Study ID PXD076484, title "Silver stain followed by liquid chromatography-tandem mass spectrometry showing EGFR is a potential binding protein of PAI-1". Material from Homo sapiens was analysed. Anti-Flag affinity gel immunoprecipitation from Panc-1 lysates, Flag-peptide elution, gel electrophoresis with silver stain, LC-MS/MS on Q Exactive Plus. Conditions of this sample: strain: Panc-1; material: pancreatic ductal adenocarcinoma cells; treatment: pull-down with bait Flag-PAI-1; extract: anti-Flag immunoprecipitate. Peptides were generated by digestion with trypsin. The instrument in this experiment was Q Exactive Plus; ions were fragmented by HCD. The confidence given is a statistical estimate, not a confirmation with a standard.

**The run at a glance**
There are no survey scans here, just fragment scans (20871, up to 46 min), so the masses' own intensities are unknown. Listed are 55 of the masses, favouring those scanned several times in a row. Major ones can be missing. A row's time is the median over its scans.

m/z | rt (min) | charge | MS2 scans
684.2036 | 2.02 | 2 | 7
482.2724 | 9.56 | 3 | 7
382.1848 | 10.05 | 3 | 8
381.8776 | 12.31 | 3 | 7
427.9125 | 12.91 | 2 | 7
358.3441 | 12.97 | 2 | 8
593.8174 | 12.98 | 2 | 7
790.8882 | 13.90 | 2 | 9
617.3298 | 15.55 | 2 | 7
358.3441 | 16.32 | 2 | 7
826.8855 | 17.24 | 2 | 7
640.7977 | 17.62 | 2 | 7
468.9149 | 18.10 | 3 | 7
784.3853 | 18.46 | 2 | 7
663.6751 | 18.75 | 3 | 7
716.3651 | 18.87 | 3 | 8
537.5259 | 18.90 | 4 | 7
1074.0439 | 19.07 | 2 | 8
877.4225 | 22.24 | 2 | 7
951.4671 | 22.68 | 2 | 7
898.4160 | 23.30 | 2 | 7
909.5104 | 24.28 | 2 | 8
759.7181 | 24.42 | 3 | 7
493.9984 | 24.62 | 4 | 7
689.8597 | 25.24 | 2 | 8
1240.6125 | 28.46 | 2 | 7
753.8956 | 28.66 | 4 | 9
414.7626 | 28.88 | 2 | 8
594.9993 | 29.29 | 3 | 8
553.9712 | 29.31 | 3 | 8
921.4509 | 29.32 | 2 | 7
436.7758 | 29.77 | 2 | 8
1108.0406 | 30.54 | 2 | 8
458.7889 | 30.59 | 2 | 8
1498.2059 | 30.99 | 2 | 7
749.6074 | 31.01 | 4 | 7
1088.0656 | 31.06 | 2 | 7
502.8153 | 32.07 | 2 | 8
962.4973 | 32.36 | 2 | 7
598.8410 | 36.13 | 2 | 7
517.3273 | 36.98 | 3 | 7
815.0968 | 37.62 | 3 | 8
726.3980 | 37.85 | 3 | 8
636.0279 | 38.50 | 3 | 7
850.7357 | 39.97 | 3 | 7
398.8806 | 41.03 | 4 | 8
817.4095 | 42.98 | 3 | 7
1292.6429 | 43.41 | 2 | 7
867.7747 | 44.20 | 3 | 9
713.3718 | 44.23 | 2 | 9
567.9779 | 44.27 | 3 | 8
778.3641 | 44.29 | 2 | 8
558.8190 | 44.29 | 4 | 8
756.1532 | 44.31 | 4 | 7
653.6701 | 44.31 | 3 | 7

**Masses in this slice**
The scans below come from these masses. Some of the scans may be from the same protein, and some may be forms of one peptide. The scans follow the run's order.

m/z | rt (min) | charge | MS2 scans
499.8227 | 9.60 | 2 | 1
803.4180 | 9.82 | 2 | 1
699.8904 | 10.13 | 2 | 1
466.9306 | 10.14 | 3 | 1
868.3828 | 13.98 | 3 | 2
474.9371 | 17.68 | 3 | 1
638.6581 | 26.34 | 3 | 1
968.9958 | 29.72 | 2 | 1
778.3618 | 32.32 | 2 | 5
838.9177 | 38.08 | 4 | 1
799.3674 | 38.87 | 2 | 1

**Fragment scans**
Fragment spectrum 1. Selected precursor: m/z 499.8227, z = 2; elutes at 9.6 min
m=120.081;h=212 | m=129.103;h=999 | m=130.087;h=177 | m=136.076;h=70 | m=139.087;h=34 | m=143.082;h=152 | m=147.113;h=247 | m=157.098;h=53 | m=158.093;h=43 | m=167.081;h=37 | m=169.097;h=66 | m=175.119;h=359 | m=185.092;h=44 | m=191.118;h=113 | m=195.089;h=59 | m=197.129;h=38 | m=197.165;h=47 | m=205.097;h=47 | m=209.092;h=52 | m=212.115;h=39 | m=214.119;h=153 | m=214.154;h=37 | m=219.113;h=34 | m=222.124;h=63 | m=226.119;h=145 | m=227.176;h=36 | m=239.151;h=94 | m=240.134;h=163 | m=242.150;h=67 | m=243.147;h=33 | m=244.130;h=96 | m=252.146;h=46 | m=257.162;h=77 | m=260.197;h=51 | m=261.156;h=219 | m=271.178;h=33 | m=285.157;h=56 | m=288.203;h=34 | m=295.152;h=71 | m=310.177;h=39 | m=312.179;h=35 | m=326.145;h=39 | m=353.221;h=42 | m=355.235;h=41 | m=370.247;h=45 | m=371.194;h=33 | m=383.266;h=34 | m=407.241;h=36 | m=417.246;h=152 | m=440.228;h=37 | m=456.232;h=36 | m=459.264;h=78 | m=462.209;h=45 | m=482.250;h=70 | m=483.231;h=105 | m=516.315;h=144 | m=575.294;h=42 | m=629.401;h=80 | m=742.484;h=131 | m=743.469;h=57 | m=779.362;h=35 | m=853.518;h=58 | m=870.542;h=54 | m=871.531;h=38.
Peak assignments: y1-NH3 158.093, y1 175.119, y3 417.246, y4 516.315, y7-NH3 853.518, y7 870.542
Assignment: KILQVLER
Confidence: weak
Competing matches: KIQLVLER (very weak); QLKLLLDR (very weak)
Protein: Exophilin-5 (EXPH5, Q8NEV8), if the peptide is right

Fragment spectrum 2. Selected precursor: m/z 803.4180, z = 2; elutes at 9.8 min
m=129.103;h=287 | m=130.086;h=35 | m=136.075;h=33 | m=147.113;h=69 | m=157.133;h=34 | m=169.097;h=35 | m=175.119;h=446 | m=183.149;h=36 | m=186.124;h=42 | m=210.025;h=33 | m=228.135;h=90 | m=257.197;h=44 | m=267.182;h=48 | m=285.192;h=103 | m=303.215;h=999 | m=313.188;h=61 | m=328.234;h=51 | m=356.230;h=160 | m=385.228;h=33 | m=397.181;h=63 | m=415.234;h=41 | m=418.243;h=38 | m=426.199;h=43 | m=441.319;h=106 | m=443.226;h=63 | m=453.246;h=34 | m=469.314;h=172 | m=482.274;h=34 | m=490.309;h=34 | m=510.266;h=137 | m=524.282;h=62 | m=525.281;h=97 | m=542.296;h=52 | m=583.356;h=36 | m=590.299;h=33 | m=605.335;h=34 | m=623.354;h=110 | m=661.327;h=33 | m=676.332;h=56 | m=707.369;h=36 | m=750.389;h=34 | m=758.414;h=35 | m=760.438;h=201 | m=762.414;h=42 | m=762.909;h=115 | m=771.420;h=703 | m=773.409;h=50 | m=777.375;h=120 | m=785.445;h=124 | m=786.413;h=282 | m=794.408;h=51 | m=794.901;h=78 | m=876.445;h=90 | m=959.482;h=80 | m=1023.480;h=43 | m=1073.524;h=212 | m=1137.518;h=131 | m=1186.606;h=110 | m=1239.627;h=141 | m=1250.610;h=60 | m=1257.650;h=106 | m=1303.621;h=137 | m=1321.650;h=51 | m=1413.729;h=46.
Peak assignments: b2-NH3 169.097, y1 175.119, b2 186.124, internal IN 228.135, a3 257.197, b3-H2O 267.182, b3 285.192, y2 303.215, a4 328.234, b4 356.230, b8++ 415.234, y3 418.243, a5 441.319, b5 469.314, b6 583.356, y11++ 661.327, y5 676.332, p-CH4SO++ 771.420, y6 777.375, p-H2O++ 794.408, p-NH3++ 794.901, y7 876.445, y8-CH4SO 959.482, y8 1023.480, y9-CH4SO 1073.524, y9 1137.518, y10-CH4SO 1186.606, b12-CH4SO 1239.627, y10 1250.610, y11-CH4SO 1257.650, b12 1303.621, y11 1321.650, y13-CH4SO 1413.729
Assignment: KGVAINM[Oxidation]VTEEDKR
Confidence: very strong
Protein: Eukaryotic initiation factor 4A-I (EIF4A1, P60842)

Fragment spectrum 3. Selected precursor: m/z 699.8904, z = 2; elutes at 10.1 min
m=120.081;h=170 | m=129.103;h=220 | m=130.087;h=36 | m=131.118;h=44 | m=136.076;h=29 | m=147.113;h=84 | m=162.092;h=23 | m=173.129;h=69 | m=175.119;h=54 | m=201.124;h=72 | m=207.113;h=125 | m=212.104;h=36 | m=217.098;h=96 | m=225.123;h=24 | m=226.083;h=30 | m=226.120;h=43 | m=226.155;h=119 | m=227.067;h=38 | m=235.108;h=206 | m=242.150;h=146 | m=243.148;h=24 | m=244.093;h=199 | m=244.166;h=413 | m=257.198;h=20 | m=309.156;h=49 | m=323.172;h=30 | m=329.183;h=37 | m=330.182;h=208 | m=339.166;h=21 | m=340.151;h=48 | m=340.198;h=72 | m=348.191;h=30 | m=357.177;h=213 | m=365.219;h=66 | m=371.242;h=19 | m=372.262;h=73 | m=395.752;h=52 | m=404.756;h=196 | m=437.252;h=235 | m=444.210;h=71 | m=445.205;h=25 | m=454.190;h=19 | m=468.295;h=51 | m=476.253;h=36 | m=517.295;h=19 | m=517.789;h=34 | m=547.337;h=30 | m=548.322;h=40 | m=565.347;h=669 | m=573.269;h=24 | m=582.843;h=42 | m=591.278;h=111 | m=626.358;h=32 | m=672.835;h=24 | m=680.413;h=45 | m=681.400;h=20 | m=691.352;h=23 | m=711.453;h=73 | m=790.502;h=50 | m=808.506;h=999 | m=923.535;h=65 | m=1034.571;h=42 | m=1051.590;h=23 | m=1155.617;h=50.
Peak assignments: Imm-F 120.081, y1-H2O 129.103, y1-NH3 130.087, y1 147.113, internal SL-CO 173.129, internal SL 201.124, a2 207.113, internal PN 212.104, b2-H2O 217.098, y2-H2O 226.155, b2 235.108, internal LQ 242.150, internal NK 243.148, internal QD 244.093, y2 244.166, internal KK 257.198, internal PPN 309.156, internal SLQ 329.183, b3-H2O 330.182, internal PNK 340.198, b3 348.191, internal LQD 357.177, internal NKK 371.242, y3 372.262, y7++ 404.756, internal PPNK 437.252, internal SLQD 444.210, internal PNKK 468.295, b4 476.253, y9-H2O++ 517.295, y9-NH3++ 517.789, internal PPNKK 565.347, b5-H2O 573.269, y10++ 582.843, b5 591.278, y11++ 626.358, y6 711.453, y7 808.506, y8 923.535, y9-NH3 1034.571, y9 1051.590, b10 1155.617
Assignment: FSLQDPPNKKPK
Confidence: very strong
Protein: UDP-glucose 6-dehydrogenase (UGDH, O60701)

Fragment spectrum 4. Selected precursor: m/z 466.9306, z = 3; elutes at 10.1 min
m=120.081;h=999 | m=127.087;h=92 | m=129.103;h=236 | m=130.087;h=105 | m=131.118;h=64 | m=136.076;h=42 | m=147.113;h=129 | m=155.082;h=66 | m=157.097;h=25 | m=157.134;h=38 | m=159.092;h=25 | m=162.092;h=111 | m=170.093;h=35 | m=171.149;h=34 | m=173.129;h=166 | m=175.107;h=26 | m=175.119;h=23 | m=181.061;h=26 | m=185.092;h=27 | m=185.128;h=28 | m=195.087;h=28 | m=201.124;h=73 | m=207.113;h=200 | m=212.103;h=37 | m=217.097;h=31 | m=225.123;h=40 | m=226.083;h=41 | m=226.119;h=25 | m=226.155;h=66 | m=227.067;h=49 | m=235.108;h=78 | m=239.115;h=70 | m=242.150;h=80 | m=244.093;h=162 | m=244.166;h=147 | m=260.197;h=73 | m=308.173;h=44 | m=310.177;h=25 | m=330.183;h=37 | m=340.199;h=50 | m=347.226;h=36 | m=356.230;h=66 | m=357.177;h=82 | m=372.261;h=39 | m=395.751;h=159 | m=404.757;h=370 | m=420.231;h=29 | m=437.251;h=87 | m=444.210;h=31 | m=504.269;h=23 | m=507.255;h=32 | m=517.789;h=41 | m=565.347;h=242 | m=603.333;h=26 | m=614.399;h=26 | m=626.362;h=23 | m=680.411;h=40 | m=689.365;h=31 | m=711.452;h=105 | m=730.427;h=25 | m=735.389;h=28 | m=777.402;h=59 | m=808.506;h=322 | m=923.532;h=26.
The same neutral mass as scan 3, at another charge and at about the same time. Shared peaks include scan 3's y1, y2, y3, y6, y7, y7++, y8 and y11++.
Peak assignments: Imm-F 120.081, y1-H2O 129.103, y1-NH3 130.087, y1 147.113, internal SL-CO 173.129, internal SL 201.124, a2 207.113, internal PN 212.103, b2-H2O 217.097, y2-H2O 226.155, b2 235.108, internal LQ 242.150, internal QD 244.093, y2 244.166, b3-H2O 330.183, internal PNK 340.199, y6++ 356.230, internal LQD 357.177, y3 372.261, y7++ 404.757, internal PPNK 437.251, internal SLQD 444.210, y9-NH3++ 517.789, internal PPNKK 565.347, y5 614.399, y11++ 626.362, y6 711.452, y7 808.506, y8 923.532
Assignment: FSLQDPPNKKPK
Confidence: very strong
Protein: UDP-glucose 6-dehydrogenase (UGDH, O60701)

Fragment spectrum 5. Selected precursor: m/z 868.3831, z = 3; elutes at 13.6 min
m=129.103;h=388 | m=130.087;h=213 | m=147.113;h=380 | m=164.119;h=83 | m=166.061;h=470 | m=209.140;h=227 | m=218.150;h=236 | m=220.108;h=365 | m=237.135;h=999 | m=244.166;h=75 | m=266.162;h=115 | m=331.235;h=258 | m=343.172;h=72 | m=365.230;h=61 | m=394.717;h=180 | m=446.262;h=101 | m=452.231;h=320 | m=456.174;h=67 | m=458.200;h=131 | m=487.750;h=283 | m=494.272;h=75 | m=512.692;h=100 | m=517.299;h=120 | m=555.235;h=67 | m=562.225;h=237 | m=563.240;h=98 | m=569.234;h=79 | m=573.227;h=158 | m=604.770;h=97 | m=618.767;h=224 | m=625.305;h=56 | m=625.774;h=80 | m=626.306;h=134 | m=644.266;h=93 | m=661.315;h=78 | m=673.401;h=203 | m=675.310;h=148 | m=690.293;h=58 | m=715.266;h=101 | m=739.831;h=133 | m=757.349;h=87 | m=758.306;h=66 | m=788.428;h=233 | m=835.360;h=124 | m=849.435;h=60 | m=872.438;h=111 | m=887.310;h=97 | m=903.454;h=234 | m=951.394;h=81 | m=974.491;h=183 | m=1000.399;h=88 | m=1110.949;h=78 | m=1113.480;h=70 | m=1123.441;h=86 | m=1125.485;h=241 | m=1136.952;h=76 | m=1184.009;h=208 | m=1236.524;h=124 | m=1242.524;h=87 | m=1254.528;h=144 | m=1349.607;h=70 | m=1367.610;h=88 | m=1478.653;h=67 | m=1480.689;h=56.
Peak assignments: y1-H2O 129.103, y1-NH3 130.087, y1 147.113, a2 209.140, y2 218.150, b2 237.135, internal HK 266.162, y3 331.235, internal DRA 343.172, b3 365.230, y7++ 394.717, y4 446.262, y8++ 452.231, internal ADDR 458.200, y9++ 487.750, b4 494.272, y5 517.299, internal HKEC[Carbamidomethyl] 555.235, b9++ 562.225, b10++ 618.767, y6 673.401, b11++ 675.310, b12++ 739.831, y7 788.428, y21+++ 835.360, y8 903.454, b7 951.394, y9 974.491, y19-H2O++ 1110.949, b9 1123.441, y10 1125.485, b19++ 1136.952, y20++ 1184.009, b10 1236.524, y11 1254.528, b11 1349.607, y12 1367.610, b12 1478.653, y13 1480.689
Assignment: VHKEC[Carbamidomethyl]C[Carbamidomethyl]HGDLLEC[Trioxidation]ADDRADLAK
Confidence: strong
Protein: Albumin (ALB, P02769, Bos taurus), a common contaminant

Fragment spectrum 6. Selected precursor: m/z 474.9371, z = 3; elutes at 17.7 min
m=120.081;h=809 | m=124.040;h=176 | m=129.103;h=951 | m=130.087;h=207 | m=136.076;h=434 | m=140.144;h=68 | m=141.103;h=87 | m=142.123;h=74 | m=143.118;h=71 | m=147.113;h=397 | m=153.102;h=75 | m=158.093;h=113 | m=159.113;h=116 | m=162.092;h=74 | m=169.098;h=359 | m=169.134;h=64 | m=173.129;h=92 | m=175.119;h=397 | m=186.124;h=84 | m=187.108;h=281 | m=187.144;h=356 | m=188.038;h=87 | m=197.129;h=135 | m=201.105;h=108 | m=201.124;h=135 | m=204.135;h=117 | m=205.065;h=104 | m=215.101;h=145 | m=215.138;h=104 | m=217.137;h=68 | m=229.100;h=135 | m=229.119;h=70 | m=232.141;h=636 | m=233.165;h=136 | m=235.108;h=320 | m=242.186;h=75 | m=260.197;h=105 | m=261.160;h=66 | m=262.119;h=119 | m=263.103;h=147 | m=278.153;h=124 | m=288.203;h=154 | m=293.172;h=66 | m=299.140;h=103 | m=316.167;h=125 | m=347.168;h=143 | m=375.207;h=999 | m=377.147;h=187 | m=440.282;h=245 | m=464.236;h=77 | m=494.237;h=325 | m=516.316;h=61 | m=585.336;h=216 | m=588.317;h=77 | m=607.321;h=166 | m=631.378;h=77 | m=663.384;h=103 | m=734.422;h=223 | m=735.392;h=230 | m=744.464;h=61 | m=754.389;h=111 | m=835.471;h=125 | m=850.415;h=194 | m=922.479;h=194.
Peak assignments: Imm-F 120.081, y1-NH3 158.093, y1 175.119, y2 232.141, internal PAF 316.167, y3 347.168, y4 494.237, y5 607.321, y6 754.389, y8 922.479
Assignment: KMLKPAFIFDGR
Confidence: very strong
Protein: UDP-glucose 6-dehydrogenase (UGDH, O60701)
Likely also present: VDFNVPMK (2+), giving y1 147.113, b2 215.101, y2 278.153, y3 375.207, y5 588.317, y6 735.392, y7 850.415

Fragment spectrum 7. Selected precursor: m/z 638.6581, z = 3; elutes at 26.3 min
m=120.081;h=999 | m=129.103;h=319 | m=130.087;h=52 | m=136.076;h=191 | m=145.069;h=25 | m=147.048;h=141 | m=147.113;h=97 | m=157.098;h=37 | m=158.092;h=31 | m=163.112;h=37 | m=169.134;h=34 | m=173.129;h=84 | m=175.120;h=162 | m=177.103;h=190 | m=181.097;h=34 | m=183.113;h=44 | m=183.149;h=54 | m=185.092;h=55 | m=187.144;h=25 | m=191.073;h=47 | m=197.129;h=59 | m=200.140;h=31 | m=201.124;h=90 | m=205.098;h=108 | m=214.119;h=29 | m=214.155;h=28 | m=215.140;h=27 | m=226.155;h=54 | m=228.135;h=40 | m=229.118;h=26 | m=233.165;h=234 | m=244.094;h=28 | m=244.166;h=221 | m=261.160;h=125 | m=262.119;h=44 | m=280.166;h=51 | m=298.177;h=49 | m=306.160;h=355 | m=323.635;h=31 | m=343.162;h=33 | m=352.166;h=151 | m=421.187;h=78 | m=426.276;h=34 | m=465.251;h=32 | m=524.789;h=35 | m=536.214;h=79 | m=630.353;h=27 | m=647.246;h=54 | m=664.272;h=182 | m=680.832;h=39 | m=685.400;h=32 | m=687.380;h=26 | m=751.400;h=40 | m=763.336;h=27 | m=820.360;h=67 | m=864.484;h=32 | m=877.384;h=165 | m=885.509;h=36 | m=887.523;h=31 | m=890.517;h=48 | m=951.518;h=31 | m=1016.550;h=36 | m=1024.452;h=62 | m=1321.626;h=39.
Peak assignments: Imm-F 120.081, internal GV-CO 129.103, y2-NH3++ 145.069, internal GV 157.098, y1-NH3 158.092, internal TV-CO 173.129, y1 175.120, a2 177.103, internal TV-H2O 183.113, internal VQ-CO 200.140, internal TV 201.124, b2 205.098, internal GGV 214.119, internal KP 226.155, internal VQ 228.135, internal FI-CO 233.165, internal QD 244.094, internal FI 261.160, internal FGG 262.119, internal PTV-H2O 280.166, internal PTV 298.177, y2 306.160, y5-H2O++ 323.635, internal VQD 343.162, b3 352.166, y3 421.187, b4 465.251, y4 536.214, y5-NH3 647.246, y5 664.272, y6 763.336, y7 820.360, y8 877.384, b8 890.517, y9 1024.452, y12 1321.626
Assignment: GFFIKPTVFGGVQDDMR
Confidence: very strong
Protein: Aldehyde dehydrogenase X, mitochondrial (ALDH1B1, P30837)

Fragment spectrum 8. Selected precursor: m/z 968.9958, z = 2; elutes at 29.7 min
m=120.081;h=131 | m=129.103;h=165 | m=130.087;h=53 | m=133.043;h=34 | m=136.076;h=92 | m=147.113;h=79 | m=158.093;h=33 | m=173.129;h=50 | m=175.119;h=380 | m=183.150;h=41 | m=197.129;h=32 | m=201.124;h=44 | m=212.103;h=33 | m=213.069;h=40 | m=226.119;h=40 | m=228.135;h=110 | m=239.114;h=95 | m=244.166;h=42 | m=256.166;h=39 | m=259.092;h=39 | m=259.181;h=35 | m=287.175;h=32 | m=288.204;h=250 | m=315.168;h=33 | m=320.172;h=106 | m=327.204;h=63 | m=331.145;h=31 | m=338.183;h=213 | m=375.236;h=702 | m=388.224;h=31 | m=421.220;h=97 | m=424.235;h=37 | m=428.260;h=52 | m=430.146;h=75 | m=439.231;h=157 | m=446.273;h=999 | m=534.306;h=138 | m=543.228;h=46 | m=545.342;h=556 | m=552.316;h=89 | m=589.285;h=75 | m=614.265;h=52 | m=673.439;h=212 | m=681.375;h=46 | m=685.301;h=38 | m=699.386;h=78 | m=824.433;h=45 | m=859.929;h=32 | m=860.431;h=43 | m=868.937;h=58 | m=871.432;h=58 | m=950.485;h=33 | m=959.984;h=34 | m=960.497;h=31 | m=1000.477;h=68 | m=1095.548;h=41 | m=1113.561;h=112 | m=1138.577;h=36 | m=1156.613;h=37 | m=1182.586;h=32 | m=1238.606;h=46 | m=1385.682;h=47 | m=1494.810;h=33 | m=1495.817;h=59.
Peak assignments: Imm-F 120.081, y1-NH3 158.093, a2 173.129, y1 175.119, b2 201.124, internal HT 239.114, y2 288.204, b3-H2O 320.172, b3 338.183, y3 375.236, b4-H2O 421.220, y4-H2O 428.260, b4 439.231, y4 446.273, b5-H2O 534.306, y5 545.342, b5 552.316, y6 673.439, b6-H2O 681.375, b6 699.386, y7 824.433, y15-H2O++ 859.929, y15-NH3++ 860.431, y15++ 868.937, b8 871.432, p-H2O++ 959.984, b9 1000.477, b10-H2O 1095.548, b10 1113.561, y11 1238.606, y12 1385.682
Assignment: SLHTLFGDELC[Trioxidation]KVASLR
Confidence: strong
Protein: Albumin (ALB, P02769, Bos taurus), a common contaminant

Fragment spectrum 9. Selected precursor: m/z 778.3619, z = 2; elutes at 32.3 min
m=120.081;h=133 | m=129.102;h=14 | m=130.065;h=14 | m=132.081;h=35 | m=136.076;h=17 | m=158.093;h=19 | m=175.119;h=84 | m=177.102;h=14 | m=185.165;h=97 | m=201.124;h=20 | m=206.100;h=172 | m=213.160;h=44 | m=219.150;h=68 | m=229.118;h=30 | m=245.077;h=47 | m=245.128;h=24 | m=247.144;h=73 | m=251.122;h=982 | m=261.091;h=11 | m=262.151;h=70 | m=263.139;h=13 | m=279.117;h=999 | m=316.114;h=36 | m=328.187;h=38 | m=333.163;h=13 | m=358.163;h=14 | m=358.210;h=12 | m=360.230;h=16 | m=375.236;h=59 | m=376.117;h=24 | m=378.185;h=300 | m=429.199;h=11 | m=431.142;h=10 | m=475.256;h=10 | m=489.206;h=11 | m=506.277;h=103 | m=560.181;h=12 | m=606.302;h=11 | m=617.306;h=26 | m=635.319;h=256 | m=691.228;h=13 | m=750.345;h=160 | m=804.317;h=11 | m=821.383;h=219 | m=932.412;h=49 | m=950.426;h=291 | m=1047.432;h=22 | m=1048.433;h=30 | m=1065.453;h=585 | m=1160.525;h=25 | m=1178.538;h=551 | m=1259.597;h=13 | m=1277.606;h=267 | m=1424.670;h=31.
Peak assignments: Imm-F 120.081, y1-NH3 158.093, y1 175.119, internal VL-CO 185.165, internal LS 201.124, internal VL 213.160, internal FV-CO 219.150, internal LD 229.118, internal DE 245.077, y2-NH3 245.128, internal FV 247.144, a2 251.122, internal EM 261.091, y2 262.151, b2 279.117, internal DEA 316.114, internal VLD 328.187, internal LDE 358.163, y3-NH3 358.210, internal FVL 360.230, y3 375.236, internal DEM 376.117, b3 378.185, internal LDEA 429.199, internal DEAD 431.142, internal FVLD 475.256, y4 506.277, b5 606.302, y5-H2O 617.306, y5 635.319, y6 750.345, y7 821.383, y8-H2O 932.412, y8 950.426, y9-NH3 1048.433, y9 1065.453, y10-H2O 1160.525, y10 1178.538, y11-H2O 1259.597, y11 1277.606, y12 1424.670
Assignment: MFVLDEADEMLSR
Confidence: very strong
Protein: Eukaryotic initiation factor 4A-I (EIF4A1, P60842) (or a close relative)

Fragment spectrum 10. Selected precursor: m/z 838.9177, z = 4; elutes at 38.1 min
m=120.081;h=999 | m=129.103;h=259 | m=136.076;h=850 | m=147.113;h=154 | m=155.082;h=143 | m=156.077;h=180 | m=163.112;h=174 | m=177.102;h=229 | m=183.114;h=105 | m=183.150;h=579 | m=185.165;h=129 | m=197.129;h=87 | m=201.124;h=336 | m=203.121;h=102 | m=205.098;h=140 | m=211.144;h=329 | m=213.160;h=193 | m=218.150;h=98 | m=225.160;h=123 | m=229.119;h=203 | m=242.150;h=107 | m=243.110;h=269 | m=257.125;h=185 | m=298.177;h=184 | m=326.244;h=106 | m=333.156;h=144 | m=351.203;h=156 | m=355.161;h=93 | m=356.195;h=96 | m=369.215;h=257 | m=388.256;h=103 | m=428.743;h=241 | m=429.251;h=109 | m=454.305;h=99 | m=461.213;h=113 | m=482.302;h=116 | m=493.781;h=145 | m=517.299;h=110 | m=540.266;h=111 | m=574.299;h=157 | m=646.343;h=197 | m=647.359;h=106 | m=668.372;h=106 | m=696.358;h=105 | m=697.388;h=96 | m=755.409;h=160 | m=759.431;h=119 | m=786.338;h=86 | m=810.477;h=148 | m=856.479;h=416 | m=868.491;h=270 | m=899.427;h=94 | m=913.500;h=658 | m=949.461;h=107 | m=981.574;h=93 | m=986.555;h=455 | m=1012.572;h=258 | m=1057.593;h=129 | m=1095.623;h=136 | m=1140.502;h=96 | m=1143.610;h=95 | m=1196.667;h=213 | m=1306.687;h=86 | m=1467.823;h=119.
Peak assignments: -
Assignment: unidentified

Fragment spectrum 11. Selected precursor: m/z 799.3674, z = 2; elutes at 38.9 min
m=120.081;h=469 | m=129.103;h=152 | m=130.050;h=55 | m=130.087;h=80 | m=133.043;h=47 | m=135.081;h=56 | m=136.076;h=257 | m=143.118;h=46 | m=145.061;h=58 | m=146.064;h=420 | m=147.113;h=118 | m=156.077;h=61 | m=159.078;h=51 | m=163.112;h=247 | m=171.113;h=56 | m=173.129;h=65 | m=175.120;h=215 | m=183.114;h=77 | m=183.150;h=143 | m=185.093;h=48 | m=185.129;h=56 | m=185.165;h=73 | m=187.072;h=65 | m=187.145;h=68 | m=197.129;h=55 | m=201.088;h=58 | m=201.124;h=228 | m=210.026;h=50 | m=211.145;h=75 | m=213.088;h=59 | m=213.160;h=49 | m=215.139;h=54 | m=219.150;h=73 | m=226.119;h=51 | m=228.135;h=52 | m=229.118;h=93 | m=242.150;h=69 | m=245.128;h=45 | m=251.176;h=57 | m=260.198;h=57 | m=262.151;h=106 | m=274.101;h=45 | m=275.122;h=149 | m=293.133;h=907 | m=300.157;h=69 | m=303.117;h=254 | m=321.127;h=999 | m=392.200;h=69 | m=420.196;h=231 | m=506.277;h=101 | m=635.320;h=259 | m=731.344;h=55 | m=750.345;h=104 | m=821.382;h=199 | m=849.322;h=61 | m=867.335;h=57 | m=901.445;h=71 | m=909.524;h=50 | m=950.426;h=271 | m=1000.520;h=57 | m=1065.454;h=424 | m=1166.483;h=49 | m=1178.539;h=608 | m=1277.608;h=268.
Relative to scan 9, this peptide measures about 42.01 Da heavier. Shared peaks include scan 9's y4, y5, y6, y7, y8, y9, y10 and y11. Shifted by that mass: scan 9's b2 to 321.127, b3 to 420.196.
Peak assignments: Imm-F 120.081, a1 146.064, internal AD-CO 159.078, internal LS-CO 173.129, y1 175.120, internal LS-H2O 183.114, internal VL-CO 185.165, internal AD 187.072, internal EA 201.088, internal LS 201.124, internal VL 213.160, internal LD 229.118, y2-NH3 245.128, y2 262.151, a2 293.133, b2-H2O 303.117, b2 321.127, a3 392.200, b3 420.196, y4 506.277, y5 635.320, y6 750.345, y7 821.382, y8 950.426, y9 1065.454, y10 1178.539, y11 1277.608
Assignment: [Acetyl]-MFVLDEADEMLSR
Confidence: moderate
Protein: Eukaryotic initiation factor 4A-I (EIF4A1, P60842) (or a close relative), if the peptide is right

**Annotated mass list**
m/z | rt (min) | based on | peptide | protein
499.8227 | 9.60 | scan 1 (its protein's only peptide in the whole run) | KILQVLER (only a guess) | EXPH5, if the peptide is right (rests on one peptide)
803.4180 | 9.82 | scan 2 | KGVAINM[Oxidation]VTEEDKR | EIF4A1
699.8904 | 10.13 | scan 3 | FSLQDPPNKKPK | UGDH
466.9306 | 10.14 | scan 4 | FSLQDPPNKKPK | UGDH
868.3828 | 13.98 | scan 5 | VHKEC[Carbamidomethyl]C[Carbamidomethyl]HGDLLEC[Trioxidation]ADDRADLAK | ALB of Bos taurus, a contaminant
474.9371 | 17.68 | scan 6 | KMLKPAFIFDGR | UGDH
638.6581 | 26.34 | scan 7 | GFFIKPTVFGGVQDDMR | ALDH1B1
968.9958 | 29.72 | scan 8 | SLHTLFGDELC[Trioxidation]KVASLR | ALB of Bos taurus, a contaminant
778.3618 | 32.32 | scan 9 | MFVLDEADEMLSR | EIF4A1 (or a close relative)
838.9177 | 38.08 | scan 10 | unlabelled | -
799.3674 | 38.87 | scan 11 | [Acetyl]-MFVLDEADEMLSR (uncertain) | EIF4A1 (or a close relative), if the peptide is right

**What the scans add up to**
- Scans 2 and 9: 2 peptides of Eukaryotic initiation factor 4A-I (EIF4A1, P60842). These scans cover residues 178-190 and 369-382 of its 406 residues. 1 of the peptides could also come from a close relative. Scan 11 may belong here too.
- Scans 3, 4 and 6: 2 peptides of UDP-glucose 6-dehydrogenase (UGDH, O60701). These scans cover residues 431-442 and 482-493 of its 494 residues.
- Scans 5 and 8: 2 peptides of Albumin (ALB, P02769, Bos taurus), a common contaminant. These scans cover residues 89-105 and 264-285 of its 607 residues.